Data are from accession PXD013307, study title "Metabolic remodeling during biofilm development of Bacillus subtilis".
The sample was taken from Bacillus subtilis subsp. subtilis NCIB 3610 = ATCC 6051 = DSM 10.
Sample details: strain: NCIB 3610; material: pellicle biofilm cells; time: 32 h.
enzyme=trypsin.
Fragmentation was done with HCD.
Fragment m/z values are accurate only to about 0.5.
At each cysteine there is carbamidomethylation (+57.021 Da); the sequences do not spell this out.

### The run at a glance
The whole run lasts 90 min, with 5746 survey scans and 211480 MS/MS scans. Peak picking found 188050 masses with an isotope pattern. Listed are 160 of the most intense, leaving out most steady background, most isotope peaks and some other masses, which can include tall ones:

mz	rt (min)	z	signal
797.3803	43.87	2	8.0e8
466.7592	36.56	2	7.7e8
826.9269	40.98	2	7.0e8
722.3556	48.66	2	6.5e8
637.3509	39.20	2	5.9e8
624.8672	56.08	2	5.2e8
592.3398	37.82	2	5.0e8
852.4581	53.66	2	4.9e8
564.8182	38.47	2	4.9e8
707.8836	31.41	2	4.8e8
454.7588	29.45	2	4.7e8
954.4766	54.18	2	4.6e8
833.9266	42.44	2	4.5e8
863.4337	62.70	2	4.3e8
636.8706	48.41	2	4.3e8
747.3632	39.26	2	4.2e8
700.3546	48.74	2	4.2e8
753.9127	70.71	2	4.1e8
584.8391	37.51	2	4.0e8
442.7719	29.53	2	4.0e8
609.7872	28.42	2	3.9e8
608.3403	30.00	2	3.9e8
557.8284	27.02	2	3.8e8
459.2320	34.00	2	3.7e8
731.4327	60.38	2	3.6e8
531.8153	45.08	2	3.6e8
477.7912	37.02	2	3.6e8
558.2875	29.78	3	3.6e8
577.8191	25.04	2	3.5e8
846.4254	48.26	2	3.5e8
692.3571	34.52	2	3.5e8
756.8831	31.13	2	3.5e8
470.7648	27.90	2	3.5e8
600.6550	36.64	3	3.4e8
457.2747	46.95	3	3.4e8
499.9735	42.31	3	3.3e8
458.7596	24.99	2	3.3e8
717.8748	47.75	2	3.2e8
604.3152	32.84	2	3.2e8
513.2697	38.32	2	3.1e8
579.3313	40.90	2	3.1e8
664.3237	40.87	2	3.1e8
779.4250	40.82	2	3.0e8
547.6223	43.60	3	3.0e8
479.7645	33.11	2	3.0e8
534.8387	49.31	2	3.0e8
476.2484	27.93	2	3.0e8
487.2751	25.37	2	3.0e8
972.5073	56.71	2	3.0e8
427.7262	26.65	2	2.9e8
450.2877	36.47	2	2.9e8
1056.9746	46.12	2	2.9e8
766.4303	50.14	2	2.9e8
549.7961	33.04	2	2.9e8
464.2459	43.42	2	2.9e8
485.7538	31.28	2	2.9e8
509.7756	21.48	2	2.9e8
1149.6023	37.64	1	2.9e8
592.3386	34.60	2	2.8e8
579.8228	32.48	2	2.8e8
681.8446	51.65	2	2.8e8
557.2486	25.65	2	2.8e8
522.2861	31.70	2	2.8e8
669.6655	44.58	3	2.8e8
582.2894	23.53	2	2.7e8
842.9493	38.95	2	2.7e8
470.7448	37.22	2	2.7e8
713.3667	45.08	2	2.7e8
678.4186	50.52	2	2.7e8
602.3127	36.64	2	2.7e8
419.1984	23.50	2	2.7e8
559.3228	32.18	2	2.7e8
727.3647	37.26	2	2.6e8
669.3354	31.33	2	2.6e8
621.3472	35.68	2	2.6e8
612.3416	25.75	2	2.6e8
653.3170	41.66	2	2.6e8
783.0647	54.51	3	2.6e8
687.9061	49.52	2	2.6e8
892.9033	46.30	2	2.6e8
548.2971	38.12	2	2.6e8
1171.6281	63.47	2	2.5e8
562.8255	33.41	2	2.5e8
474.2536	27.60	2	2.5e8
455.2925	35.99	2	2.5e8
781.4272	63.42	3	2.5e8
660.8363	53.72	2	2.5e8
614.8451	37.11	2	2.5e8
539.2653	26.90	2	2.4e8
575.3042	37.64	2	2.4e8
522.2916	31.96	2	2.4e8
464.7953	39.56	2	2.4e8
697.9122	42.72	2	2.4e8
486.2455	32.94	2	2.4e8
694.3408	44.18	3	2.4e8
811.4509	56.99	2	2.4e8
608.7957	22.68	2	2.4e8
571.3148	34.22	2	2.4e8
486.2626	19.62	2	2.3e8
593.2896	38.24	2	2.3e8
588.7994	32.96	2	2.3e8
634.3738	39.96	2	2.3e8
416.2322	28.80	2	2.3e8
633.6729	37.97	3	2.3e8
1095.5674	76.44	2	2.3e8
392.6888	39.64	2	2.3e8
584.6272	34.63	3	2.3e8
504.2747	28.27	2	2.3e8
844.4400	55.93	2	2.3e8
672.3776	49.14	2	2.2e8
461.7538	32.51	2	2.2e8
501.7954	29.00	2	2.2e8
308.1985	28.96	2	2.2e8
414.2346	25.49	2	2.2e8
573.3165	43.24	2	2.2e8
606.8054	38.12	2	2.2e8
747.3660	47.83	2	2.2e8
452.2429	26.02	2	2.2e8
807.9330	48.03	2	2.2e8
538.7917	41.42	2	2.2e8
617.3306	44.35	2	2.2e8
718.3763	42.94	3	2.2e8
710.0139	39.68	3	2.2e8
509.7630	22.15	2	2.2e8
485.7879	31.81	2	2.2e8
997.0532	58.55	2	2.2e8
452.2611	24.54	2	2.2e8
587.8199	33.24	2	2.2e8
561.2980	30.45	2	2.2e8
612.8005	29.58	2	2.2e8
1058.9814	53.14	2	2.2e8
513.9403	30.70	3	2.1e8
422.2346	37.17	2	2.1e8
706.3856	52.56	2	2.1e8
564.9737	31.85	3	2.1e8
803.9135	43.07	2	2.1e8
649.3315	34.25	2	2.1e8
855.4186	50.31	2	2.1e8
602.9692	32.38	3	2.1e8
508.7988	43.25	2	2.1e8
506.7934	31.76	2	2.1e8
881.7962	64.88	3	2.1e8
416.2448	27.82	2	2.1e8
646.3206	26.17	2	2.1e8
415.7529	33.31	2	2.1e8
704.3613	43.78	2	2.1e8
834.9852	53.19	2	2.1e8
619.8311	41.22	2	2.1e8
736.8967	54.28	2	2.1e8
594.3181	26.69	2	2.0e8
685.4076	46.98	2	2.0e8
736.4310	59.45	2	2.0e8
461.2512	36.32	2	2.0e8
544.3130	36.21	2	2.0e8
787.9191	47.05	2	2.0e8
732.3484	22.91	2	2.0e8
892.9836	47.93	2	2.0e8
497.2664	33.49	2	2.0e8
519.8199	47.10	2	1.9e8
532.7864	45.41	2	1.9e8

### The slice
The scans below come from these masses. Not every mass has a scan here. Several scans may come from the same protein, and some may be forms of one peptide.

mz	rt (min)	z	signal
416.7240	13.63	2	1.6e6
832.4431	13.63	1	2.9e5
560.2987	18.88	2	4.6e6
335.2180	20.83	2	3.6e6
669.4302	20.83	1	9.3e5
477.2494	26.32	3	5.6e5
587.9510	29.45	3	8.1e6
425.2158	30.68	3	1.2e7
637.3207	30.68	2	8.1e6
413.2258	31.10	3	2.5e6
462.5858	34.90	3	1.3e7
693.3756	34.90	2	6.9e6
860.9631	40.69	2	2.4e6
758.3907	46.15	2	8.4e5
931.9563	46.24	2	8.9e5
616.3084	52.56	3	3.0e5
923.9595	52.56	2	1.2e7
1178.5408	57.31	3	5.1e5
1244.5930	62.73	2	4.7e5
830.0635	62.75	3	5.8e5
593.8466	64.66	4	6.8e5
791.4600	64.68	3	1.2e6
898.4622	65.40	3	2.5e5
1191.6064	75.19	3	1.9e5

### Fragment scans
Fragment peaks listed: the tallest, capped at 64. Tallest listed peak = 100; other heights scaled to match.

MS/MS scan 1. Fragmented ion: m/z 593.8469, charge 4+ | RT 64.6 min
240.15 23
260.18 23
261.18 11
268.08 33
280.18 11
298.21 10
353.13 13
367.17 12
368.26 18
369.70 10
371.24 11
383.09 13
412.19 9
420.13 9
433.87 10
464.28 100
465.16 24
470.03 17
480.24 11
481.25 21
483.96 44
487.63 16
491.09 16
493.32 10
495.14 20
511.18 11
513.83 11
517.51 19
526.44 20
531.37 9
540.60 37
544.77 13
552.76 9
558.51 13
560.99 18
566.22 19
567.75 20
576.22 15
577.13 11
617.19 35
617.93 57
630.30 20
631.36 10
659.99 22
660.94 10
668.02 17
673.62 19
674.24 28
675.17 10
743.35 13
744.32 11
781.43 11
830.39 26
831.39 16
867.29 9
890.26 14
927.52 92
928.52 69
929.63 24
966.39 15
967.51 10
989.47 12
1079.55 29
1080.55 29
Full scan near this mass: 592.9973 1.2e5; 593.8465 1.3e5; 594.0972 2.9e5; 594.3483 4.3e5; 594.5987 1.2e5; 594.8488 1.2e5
Candidate: HKPDFIEVLPGIVPSLIQEIK, 99%
Source protein: Glycerol uptake operon antiterminator regulatory protein (glpP, P30300)
Peak identities: 260.18 = y2, 369.70 = b6++, 371.24 = y3-H2O, 464.28 = y8++, 483.96 = b8++, 513.83 = y9++, 540.60 = b9++, 617.19 = b11++, 630.30 = y5, 631.36 = y5 13C, 743.35 = y6, 830.39 = y7, 831.39 = y7 13C, 927.52 = y8, 966.39 = b8, 967.51 = b8 13C, 1079.55 = b9

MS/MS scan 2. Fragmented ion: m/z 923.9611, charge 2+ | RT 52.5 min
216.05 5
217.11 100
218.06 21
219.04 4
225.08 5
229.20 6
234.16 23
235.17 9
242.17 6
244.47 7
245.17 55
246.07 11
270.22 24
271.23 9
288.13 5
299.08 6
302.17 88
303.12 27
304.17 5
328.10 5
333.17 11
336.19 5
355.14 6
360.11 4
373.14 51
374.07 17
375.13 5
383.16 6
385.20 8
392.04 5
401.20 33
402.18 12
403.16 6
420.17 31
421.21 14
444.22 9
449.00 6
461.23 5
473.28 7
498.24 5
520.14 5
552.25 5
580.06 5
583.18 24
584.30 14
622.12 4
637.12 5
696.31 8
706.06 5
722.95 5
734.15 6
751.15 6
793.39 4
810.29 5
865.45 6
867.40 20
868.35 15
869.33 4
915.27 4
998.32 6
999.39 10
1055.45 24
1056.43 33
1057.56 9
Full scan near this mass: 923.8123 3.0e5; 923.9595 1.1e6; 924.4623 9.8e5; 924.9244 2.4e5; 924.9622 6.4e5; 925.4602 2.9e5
Candidate: MIGVIDYGMGNLYSVSK, 99%
Source protein: Imidazole glycerol phosphate synthase subunit HisH (hisH, O34565)
Peak identities: 216.05 = y2-H2O, 217.11 = a2, 234.16 = y2, 245.17 = b2, 302.17 = b3, 333.17 = y3, 373.14 = a4, 383.16 = b4-H2O, 401.20 = b4, 420.17 = y4, 583.18 = y5, 696.31 = y6, 793.39 = y7-NH3, 810.29 = y7, 867.40 = y8, 1055.45 = y10

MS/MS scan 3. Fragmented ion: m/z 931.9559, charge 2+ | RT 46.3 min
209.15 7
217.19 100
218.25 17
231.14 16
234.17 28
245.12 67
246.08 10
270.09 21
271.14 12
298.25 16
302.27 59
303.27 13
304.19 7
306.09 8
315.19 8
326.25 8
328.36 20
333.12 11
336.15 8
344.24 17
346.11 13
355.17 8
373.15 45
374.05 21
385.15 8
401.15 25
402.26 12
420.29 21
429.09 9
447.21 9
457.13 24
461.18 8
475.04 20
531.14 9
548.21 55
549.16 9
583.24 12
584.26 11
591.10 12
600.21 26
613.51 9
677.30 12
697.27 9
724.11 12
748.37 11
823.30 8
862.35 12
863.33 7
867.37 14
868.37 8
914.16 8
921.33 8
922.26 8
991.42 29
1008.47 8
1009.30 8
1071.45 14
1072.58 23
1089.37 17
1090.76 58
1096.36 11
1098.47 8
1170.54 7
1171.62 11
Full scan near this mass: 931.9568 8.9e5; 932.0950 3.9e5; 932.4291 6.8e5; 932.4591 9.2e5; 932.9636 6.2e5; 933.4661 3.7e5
Relative to scan 2, the neutral mass is about 15.99 Da heavier. Shared peaks include that scan's b2, b3, b4, y2, y3, y4, y5 and y8. Moved by the same mass: that scan's y10 to 1071.45.
Candidate: MIGVIDYGM(ox)GNLYSVSK, 99%
Source protein: Imidazole glycerol phosphate synthase subunit HisH (hisH, O34565)
Peak identities: 217.19 = a2, 234.17 = y2, 245.12 = b2, 302.27 = b3, 315.19 = y3-H2O, 333.12 = y3, 373.15 = a4, 401.15 = b4, 420.29 = y4, 583.24 = y5, 867.37 = y8, 868.37 = y8 13C, 1071.45 = y10

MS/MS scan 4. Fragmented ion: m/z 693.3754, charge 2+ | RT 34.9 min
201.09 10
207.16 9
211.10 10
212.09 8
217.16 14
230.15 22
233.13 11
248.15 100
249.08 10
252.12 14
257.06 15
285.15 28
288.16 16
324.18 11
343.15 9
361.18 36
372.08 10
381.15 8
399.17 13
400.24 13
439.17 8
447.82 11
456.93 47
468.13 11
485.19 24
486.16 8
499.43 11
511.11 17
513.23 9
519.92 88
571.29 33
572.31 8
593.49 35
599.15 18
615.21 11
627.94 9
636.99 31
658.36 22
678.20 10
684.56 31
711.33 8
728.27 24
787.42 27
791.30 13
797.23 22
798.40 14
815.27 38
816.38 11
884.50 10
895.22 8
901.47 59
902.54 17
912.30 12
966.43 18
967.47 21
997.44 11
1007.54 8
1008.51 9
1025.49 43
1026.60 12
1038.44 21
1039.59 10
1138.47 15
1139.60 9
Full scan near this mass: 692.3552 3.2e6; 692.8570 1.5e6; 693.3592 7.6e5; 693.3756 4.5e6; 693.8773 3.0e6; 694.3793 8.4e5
Candidate: LSFHNESPLLTK, 99%
Source protein: Imidazole glycerol phosphate synthase subunit HisH (hisH, O34565)
Peak identities: 201.09 = b2, 248.15 = y2, 343.15 = y3-H2O, 361.18 = y3, 456.93 = b8++, 485.19 = b4, 486.16 = b4 13C, 519.92 = y9++, 571.29 = y5, 572.31 = y5 13C, 593.49 = y10++, 599.15 = b5, 636.99 = y11++, 658.36 = y6, 684.56 = parent-H2O++, 711.33 = b6-NH3, 728.27 = b6, 787.42 = y7, 797.23 = b7-H2O, 798.40 = b7-H2O 13C, 815.27 = b7, 816.38 = b7 13C, 895.22 = b8-NH3, 901.47 = y8, 902.54 = y8 13C, 912.30 = b8, 997.44 = a9, 1008.51 = b9-NH3, 1025.49 = b9, 1026.60 = b9 13C, 1038.44 = y9, 1039.59 = y9 13C, 1138.47 = b10, 1139.60 = b10 13C

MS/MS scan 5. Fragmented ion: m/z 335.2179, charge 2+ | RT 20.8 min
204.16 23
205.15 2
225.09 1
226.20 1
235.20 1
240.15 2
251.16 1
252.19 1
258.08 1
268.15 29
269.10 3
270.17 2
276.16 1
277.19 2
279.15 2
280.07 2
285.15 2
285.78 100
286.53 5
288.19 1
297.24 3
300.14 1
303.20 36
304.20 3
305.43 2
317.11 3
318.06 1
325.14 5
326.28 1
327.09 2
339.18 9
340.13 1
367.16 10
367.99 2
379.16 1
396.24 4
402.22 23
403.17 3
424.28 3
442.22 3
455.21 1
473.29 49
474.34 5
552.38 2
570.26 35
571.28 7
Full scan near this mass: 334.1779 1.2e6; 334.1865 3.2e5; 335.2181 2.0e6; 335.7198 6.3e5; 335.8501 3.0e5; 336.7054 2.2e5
Candidate: VPAVVGK, 99%
Source protein: Imidazole glycerol phosphate synthase subunit HisH (hisH, O34565)
Peak identities: 204.16 = y2, 268.15 = b3, 285.78 = y6++, 303.20 = y3, 339.18 = a4, 367.16 = b4, 367.99 = b4 13C, 402.22 = y4, 403.17 = y4 13C, 473.29 = y5, 474.34 = y5 13C, 570.26 = y6, 571.28 = y6 13C

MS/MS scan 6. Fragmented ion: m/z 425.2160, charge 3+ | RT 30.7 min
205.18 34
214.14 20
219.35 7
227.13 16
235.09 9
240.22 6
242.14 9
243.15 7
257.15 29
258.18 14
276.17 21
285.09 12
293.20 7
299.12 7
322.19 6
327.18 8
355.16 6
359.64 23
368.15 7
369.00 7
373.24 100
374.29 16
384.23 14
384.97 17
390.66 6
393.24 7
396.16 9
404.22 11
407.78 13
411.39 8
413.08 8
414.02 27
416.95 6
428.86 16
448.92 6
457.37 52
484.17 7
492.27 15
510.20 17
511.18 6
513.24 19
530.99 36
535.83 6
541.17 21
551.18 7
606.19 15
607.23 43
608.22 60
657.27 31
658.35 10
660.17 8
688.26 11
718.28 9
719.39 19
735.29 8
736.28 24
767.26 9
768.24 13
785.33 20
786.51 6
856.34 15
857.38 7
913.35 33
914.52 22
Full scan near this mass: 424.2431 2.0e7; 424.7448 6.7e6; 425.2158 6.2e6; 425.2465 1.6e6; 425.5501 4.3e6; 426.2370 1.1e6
Candidate: NVFGAQFHPEK, 99%
Source protein: Imidazole glycerol phosphate synthase subunit HisH (hisH, O34565)
Peak identities: 214.14 = b2, 276.17 = y2, 355.16 = y3-H2O, 373.24 = y3, 374.29 = y3 13C, 393.24 = y6++, 428.86 = y7++, 457.37 = y8++, 510.20 = y4, 511.18 = y4 13C, 530.99 = y9++, 657.27 = y5, 658.35 = y5 13C, 785.33 = y6, 786.51 = y6 13C, 856.34 = y7, 857.38 = y7 13C, 913.35 = y8, 914.52 = y8 13C

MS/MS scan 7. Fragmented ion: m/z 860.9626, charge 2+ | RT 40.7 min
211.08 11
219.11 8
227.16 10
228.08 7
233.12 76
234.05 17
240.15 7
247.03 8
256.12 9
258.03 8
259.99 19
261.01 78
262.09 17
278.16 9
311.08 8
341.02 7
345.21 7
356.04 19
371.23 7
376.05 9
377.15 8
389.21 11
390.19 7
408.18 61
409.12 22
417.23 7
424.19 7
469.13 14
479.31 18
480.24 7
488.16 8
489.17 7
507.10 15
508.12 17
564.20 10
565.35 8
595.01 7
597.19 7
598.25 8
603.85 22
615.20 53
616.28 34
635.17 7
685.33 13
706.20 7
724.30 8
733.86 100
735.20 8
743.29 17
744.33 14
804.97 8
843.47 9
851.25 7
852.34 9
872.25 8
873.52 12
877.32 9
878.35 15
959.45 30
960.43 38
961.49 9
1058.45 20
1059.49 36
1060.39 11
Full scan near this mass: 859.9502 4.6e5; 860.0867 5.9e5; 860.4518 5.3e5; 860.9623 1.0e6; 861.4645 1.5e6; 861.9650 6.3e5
Candidate: VGVPYFVSEKPEELK, 99%
Source protein: Imidazole glycerol phosphate synthase subunit HisH (hisH, O34565)
Peak identities: 256.12 = b3, 259.99 = y2, 371.23 = y3-H2O, 389.21 = y3, 488.16 = a5, 597.19 = y5-H2O, 598.25 = y5-NH3, 615.20 = y5, 635.17 = a6, 724.30 = y12-H2O++, 733.86 = y12++, 743.29 = y6, 872.25 = y7, 959.45 = y8, 960.43 = b9-H2O, 961.49 = b9-H2O 13C, 1058.45 = y9

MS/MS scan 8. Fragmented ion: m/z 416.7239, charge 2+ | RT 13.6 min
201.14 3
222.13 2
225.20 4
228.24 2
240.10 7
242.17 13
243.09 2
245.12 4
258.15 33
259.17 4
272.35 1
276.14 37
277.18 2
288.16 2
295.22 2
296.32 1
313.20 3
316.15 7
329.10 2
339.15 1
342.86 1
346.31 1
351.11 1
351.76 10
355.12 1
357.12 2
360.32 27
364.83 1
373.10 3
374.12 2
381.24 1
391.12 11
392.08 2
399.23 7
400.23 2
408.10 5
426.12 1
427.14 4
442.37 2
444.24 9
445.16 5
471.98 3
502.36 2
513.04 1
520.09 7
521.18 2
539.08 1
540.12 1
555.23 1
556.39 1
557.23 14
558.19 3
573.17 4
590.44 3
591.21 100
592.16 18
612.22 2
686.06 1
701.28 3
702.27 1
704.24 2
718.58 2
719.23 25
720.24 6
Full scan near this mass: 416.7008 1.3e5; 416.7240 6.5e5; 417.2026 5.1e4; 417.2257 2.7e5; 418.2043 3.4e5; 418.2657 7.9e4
Candidate: LKAEDEK, 99%
Source protein: Imidazole glycerol phosphate synthase subunit HisH (hisH, O34565)
Peak identities: 225.20 = b2-NH3, 242.17 = b2, 258.15 = y2-H2O, 276.14 = y2, 313.20 = b3, 360.32 = y6++, 373.10 = y3-H2O, 391.12 = y3, 392.08 = y3 13C, 520.09 = y4, 521.18 = y4 13C, 557.23 = b5, 558.19 = b5 13C, 573.17 = y5-H2O, 591.21 = y5, 592.16 = y5 13C, 701.28 = y6-H2O, 719.23 = y6, 720.24 = y6 13C

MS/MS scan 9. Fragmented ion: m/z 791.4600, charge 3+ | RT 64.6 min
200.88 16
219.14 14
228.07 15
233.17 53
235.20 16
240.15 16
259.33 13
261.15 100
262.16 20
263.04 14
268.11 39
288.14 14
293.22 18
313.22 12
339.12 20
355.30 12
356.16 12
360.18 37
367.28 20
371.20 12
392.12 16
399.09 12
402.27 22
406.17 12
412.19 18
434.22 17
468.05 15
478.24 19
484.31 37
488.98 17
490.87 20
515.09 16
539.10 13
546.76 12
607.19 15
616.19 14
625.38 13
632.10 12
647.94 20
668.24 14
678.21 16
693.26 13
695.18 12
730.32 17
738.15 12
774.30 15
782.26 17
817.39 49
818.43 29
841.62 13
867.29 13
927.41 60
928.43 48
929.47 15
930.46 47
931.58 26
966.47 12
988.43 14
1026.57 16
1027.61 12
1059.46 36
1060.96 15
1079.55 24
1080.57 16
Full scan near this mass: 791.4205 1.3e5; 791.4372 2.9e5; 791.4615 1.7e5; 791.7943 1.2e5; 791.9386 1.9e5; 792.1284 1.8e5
The same neutral mass as scan 1, in a different charge state and at about the same time. The peaks in common include that scan's b8, b9 and y8.
Candidate: HKPDFIEVLPGIVPSLIQEIK, 90%
Source protein: Glycerol uptake operon antiterminator regulatory protein (glpP, P30300)
Peak identities: 259.33 = y4++, 313.22 = b5++, 371.20 = y3-H2O, 434.22 = b7++, 478.24 = b4, 607.19 = b5-H2O, 625.38 = b5, 867.29 = b7, 927.41 = y8, 966.47 = b8, 1026.57 = y9, 1027.61 = y9 13C, 1079.55 = b9, 1080.57 = b9 13C

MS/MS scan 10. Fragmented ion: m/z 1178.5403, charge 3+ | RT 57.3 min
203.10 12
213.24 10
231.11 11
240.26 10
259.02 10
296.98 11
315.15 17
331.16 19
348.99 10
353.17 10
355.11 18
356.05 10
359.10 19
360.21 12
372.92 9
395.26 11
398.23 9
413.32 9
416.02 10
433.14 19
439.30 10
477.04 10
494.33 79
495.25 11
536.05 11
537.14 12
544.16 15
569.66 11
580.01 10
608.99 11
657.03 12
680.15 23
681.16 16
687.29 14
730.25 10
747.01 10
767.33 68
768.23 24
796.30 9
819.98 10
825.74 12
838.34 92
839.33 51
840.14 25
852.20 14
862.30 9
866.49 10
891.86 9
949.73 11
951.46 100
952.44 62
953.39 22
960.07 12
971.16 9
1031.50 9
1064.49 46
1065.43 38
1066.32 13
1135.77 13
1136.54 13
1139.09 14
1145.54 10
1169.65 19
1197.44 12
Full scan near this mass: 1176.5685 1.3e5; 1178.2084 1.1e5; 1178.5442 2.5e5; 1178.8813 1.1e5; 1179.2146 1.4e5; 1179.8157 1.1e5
Candidate: TEQGYAYFVHSYYIDGMEENALLASADYGVR picked at isotope +1, 90%; TEQGYAYFVHSYYIDGMEEN(deam)ALLASADYGVR, 5%
A deamidated peptide is hard to tell from a heavier isotope of the unmodified one.
Source protein: Imidazole glycerol phosphate synthase subunit HisH (hisH, O34565)
Peak identities (best match): 203.10 = a2, 231.11 = b2, 331.16 = y3, 359.10 = b3, 494.33 = y4, 495.25 = y4 13C, 680.15 = y6, 767.33 = y7, 768.23 = y7 13C, 796.30 = b7-NH3, 819.98 = y15++, 838.34 = y8, 839.33 = y8 13C, 951.46 = y9, 952.44 = y9 13C, 1064.49 = y10, 1065.43 = y10 13C

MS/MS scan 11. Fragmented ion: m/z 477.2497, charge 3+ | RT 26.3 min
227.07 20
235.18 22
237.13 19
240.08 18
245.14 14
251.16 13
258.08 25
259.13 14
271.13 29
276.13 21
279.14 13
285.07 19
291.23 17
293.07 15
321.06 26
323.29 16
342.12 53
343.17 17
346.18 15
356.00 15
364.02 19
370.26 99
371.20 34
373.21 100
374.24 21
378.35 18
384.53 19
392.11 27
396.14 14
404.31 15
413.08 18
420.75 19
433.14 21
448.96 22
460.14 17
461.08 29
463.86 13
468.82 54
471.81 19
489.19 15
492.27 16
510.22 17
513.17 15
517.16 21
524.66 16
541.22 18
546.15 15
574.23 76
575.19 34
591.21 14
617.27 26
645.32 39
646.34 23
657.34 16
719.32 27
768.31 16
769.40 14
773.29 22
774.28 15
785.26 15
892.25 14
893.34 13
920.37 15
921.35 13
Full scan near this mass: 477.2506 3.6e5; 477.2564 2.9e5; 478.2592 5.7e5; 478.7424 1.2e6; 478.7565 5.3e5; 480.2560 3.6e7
Against scan 6, this peptide measures about 156.10 Da heavier. The peaks in common include scan 6's y2, y3, y4 and y5. Shifted by that mass: scan 6's b2 to 370.26 (b3 here).
Candidate: RNVFGAQFHPEK, 99%
Source protein: Imidazole glycerol phosphate synthase subunit HisH (hisH, O34565)
Peak identities: 258.08 = y2-H2O, 271.13 = b2, 276.13 = y2, 323.29 = b6++, 342.12 = a3, 370.26 = b3, 371.20 = b3 13C, 373.21 = y3, 374.24 = y3 13C, 492.27 = y4-H2O, 510.22 = y4, 574.23 = b5, 575.19 = b5 13C, 645.32 = b6, 657.34 = y5, 773.29 = b7, 920.37 = b8

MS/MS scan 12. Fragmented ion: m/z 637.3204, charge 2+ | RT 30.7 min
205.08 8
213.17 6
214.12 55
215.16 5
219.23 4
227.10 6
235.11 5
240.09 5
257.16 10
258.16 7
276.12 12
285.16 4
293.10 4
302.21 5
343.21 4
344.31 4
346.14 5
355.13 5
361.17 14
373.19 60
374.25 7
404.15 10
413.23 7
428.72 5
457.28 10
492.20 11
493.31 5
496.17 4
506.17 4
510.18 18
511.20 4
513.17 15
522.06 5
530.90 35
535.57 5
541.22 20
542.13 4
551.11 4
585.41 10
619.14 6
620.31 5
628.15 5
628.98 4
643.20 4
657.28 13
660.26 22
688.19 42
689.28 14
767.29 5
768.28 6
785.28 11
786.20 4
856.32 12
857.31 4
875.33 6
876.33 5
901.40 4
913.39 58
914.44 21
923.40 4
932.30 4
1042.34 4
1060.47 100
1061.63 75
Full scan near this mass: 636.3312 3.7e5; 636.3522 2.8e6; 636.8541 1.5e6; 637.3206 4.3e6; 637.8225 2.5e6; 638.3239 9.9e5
The same neutral mass as scan 6, in a different charge state and at about the same time. Shared peaks include scan 6's y4, y5, y6, y7, y7++, y8, y8++ and y9++.
Candidate: NVFGAQFHPEK, 99%
Source protein: Imidazole glycerol phosphate synthase subunit HisH (hisH, O34565)
Peak identities: 214.12 = b2, 276.12 = y2, 343.21 = b3-H2O, 355.13 = y3-H2O, 361.17 = b3, 373.19 = y3, 374.25 = y3 13C, 428.72 = y7++, 457.28 = y8++, 492.20 = y4-H2O, 493.31 = y4-H2O 13C, 510.18 = y4, 511.20 = y4 13C, 530.90 = y9++, 657.28 = y5, 767.29 = y6-H2O, 768.28 = y6-NH3, 785.28 = y6, 786.20 = y6 13C, 856.32 = y7, 857.31 = y7 13C, 901.40 = b8, 913.39 = y8, 914.44 = y8 13C, 1060.47 = y9, 1061.63 = y9 13C

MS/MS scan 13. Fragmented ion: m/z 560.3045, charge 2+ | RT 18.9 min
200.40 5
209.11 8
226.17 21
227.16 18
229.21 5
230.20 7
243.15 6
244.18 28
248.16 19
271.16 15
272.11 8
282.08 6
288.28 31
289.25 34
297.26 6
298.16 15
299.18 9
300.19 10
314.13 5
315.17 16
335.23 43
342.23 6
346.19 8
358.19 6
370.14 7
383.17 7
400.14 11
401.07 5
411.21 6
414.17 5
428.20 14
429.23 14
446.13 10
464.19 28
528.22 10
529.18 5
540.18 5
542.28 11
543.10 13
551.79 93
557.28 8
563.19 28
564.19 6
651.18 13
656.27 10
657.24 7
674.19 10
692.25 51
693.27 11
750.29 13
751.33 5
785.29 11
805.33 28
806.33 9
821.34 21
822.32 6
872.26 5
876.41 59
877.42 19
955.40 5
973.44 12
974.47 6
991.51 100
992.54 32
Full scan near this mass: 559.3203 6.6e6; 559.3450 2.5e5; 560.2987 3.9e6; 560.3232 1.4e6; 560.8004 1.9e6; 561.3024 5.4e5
Candidate: KDAIEVESTK, 90%; AGAVAVTTSNTK, 5%
More than one sequence is compatible with the scan.
Source protein: Methionine-binding lipoprotein MetQ (metQ, O32167)
Peak identities (best match): 226.17 = b2-H2O, 230.20 = y2-H2O, 244.18 = b2, 248.16 = y2, 282.08 = y5++, 297.26 = b3-H2O, 298.16 = b3-NH3, 315.17 = b3, 335.23 = y3, 400.14 = a4, 411.21 = b4-NH3, 428.20 = b4, 446.13 = y4-H2O, 464.19 = y4, 540.18 = b5-NH3, 557.28 = b5, 563.19 = y5, 564.19 = y5 13C, 656.27 = b6, 674.19 = y6-H2O, 692.25 = y6, 693.27 = y6 13C, 785.29 = b7, 805.33 = y7, 806.33 = y7 13C, 872.26 = b8, 876.41 = y8, 877.42 = y8 13C, 955.40 = b9-H2O, 973.44 = b9, 991.51 = y9, 992.54 = y9 13C

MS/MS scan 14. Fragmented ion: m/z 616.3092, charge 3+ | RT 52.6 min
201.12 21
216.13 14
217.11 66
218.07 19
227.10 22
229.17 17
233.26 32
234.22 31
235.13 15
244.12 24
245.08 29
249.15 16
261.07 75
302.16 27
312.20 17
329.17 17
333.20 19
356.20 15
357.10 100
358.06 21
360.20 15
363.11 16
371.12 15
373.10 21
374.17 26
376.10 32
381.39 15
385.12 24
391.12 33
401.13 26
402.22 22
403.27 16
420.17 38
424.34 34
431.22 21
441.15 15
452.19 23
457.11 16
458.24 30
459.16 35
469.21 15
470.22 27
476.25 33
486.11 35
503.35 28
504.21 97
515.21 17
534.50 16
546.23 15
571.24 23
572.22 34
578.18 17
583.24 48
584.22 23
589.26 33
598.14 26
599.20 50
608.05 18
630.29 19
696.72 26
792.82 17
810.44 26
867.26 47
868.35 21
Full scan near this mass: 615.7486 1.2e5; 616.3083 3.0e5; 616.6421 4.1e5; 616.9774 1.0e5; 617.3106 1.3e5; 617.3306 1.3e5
The same neutral mass as scan 2, at another charge and at about the same time. The peaks in common include scan 2's b2, b3, b4, y3, y4, y5, y7 and y8.
Candidate: MIGVIDYGMGNLYSVSK, 99%
Source protein: Imidazole glycerol phosphate synthase subunit HisH (hisH, O34565)
Peak identities: 216.13 = y2-H2O, 217.11 = a2, 227.10 = b2-H2O, 245.08 = b2, 302.16 = b3, 333.20 = y3, 401.13 = b4, 420.17 = y4, 583.24 = y5, 584.22 = y5 13C, 810.44 = y7, 867.26 = y8, 868.35 = y8 13C

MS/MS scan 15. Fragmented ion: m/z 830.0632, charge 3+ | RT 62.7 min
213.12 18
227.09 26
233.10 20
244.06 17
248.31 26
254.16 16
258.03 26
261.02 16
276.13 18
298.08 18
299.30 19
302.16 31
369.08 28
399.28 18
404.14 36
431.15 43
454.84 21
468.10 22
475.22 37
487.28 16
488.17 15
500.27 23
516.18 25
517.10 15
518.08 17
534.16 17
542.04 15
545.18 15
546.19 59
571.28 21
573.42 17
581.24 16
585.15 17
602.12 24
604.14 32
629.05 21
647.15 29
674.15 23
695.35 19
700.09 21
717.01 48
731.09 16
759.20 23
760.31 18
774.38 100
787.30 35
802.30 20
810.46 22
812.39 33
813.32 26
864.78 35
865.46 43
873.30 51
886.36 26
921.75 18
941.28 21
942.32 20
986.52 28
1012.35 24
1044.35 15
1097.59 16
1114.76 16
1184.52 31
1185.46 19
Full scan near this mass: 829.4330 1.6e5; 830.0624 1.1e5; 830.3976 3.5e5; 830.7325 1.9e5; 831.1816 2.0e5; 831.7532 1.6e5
Candidate: EADAFILPGVGSFGDAMDNLGYTK, 90%
Source protein: Imidazole glycerol phosphate synthase subunit HisH (hisH, O34565)
Peak identities: 298.08 = b3-H2O, 369.08 = b4-H2O, 468.10 = y4, 516.18 = b5-H2O, 534.16 = b5, 581.24 = y5, 647.15 = b6, 695.35 = y6, 774.38 = b16++, 810.46 = y7, 864.78 = y17++, 921.75 = y18++, 941.28 = y8, 1012.35 = y9, 1184.52 = y11, 1185.46 = y11 13C

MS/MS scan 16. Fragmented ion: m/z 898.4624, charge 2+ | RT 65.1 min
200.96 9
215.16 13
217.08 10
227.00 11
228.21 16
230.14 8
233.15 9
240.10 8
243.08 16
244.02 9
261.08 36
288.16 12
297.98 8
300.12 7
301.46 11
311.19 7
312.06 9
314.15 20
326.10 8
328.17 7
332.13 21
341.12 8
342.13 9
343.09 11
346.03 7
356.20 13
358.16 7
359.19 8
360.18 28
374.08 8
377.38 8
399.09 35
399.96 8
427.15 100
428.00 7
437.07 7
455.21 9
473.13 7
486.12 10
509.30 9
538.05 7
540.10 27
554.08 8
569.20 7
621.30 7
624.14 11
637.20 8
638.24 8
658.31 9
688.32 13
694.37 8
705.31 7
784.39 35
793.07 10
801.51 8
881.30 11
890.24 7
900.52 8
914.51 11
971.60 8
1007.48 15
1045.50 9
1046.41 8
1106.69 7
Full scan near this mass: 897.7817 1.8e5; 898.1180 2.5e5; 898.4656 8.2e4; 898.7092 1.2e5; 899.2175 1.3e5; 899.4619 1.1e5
Candidate: no reliable match

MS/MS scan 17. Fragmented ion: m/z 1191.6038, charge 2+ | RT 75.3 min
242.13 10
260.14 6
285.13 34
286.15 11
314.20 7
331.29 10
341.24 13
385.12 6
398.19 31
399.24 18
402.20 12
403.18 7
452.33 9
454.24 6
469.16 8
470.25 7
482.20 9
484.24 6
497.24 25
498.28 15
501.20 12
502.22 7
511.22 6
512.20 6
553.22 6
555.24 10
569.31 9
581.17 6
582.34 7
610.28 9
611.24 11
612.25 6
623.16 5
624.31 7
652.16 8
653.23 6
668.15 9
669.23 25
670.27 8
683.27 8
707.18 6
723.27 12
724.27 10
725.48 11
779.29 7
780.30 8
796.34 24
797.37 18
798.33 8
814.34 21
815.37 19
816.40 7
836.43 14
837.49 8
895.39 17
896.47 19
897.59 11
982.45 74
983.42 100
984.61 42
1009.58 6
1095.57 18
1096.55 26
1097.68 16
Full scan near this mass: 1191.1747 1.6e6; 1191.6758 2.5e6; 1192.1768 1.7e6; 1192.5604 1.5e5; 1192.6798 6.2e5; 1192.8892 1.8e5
Candidate: unknown

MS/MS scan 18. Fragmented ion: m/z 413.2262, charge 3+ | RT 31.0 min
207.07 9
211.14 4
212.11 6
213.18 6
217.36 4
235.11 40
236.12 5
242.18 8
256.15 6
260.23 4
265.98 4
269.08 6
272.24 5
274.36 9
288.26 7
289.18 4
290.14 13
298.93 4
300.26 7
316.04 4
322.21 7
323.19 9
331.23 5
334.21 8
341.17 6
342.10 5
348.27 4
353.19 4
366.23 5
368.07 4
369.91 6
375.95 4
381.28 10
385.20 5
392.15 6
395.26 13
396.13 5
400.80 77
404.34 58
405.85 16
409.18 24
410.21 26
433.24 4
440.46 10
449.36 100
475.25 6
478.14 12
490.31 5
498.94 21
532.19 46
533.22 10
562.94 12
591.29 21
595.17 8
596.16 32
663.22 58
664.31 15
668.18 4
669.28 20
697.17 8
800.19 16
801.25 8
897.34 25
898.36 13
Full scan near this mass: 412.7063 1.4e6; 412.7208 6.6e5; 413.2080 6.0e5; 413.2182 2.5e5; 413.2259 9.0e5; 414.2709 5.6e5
Candidate: LKVPHMGWNR, 99%
Source protein: Imidazole glycerol phosphate synthase subunit HisH (hisH, O34565)
Peak identities: 242.18 = b2, 288.26 = b5++, 323.19 = b3-H2O, 341.17 = b3, 400.80 = y6++, 410.21 = a4, 449.36 = y7++, 498.94 = y8++, 532.19 = y4, 533.22 = y4 13C, 562.94 = y9++, 663.22 = y5, 664.31 = y5 13C, 800.19 = y6, 801.25 = y6 13C, 897.34 = y7, 898.36 = y7 13C

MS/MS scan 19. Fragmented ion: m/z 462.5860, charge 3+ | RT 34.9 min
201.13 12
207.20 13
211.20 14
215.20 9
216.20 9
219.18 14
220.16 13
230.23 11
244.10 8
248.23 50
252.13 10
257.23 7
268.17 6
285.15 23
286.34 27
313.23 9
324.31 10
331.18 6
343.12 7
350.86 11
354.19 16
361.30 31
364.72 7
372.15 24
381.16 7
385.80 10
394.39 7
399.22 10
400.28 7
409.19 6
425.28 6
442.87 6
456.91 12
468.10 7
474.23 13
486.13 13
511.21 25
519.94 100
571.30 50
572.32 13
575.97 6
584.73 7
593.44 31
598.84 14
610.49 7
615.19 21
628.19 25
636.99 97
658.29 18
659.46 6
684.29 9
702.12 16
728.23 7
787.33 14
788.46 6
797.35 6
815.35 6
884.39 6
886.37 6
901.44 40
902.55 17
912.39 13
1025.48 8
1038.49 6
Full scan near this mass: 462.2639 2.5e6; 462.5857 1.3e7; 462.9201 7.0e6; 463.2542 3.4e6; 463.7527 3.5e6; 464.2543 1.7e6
The same neutral mass as scan 4, at another charge and at about the same time. Shared peaks include scan 4's y5, y6, y7, y8, y9, y9++, y10++ and y11++.
Candidate: LSFHNESPLLTK, 99%
Source protein: Imidazole glycerol phosphate synthase subunit HisH (hisH, O34565)
Peak identities: 201.13 = b2, 248.23 = y2, 286.34 = y5++, 343.12 = y3-H2O, 361.30 = y3, 364.72 = b6++, 394.39 = y7++, 399.22 = b7-H2O++, 474.23 = y4, 519.94 = y9++, 571.30 = y5, 572.32 = y5 13C, 593.44 = y10++, 636.99 = y11++, 658.29 = y6, 659.46 = y6 13C, 728.23 = b6, 787.33 = y7, 788.46 = y7 13C, 797.35 = b7-H2O, 815.35 = b7, 901.44 = y8, 902.55 = y8 13C, 912.39 = b8, 1025.48 = b9, 1038.49 = y9

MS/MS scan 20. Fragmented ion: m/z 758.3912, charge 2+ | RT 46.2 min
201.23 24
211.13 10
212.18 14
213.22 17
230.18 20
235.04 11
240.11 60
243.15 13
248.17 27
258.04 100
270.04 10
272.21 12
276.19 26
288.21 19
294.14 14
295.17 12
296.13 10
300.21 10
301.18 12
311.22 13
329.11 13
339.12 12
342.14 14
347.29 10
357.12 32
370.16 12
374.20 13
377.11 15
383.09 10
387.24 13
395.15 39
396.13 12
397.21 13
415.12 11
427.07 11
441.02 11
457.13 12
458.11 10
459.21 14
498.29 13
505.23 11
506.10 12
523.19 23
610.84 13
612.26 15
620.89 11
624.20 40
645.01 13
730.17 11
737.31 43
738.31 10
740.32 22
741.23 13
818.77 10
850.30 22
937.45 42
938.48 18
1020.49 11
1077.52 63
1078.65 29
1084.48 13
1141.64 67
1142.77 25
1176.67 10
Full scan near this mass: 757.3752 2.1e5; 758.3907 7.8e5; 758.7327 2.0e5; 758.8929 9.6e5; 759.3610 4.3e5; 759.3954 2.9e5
Candidate: SSTVGM(ox)SILTQFTK, 99%
Source protein: Imidazole glycerol phosphate synthase subunit HisH (hisH, O34565)
Peak identities: 248.17 = y2, 258.04 = b3-H2O, 276.19 = b3, 357.12 = b4-H2O, 377.11 = y3-H2O, 395.15 = y3, 396.13 = y3 13C, 505.23 = y4-H2O, 506.10 = y4-NH3, 523.19 = y4, 620.89 = y11++, 624.20 = y5, 737.31 = y6, 738.31 = y6 13C, 850.30 = y7, 937.45 = y8, 938.48 = y8 13C, 1084.48 = y9, 1141.64 = y10, 1142.77 = y10 13C

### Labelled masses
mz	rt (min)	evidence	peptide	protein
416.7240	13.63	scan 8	LKAEDEK	hisH
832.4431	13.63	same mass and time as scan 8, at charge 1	LKAEDEK	hisH
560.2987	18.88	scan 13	KDAIEVESTK	metQ
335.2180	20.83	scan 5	VPAVVGK	hisH
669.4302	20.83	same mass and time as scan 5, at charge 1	VPAVVGK	hisH
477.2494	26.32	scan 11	RNVFGAQFHPEK	hisH
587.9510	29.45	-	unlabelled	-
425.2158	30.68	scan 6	NVFGAQFHPEK	hisH
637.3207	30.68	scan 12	NVFGAQFHPEK	hisH
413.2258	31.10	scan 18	LKVPHMGWNR	hisH
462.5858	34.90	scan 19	LSFHNESPLLTK	hisH
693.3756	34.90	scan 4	LSFHNESPLLTK	hisH
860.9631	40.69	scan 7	VGVPYFVSEKPEELK	hisH
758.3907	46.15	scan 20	SSTVGM(ox)SILTQFTK	hisH
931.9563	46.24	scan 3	MIGVIDYGM(ox)GNLYSVSK	hisH
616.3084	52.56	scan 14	MIGVIDYGMGNLYSVSK	hisH
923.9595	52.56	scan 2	MIGVIDYGMGNLYSVSK	hisH
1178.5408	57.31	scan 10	TEQGYAYFVHSYYIDGMEENALLASADYGVR picked at isotope +1	hisH
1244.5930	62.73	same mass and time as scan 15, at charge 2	EADAFILPGVGSFGDAMDNLGYTK	hisH
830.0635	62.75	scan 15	EADAFILPGVGSFGDAMDNLGYTK	hisH
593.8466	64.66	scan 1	HKPDFIEVLPGIVPSLIQEIK	glpP
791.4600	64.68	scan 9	HKPDFIEVLPGIVPSLIQEIK	glpP
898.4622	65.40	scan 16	unlabelled	-
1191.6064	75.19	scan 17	unlabelled	-

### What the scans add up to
- Scans 2, 3, 4, 5, 6, 7, 8, 10, 11, 12, 14, 15, 18, 19 and 20: 11 peptides of Imidazole glycerol phosphate synthase subunit HisH (hisH, O34565). These scans cover residues 1-17, 22-60, 108-114 and 118-203 of its 212 residues.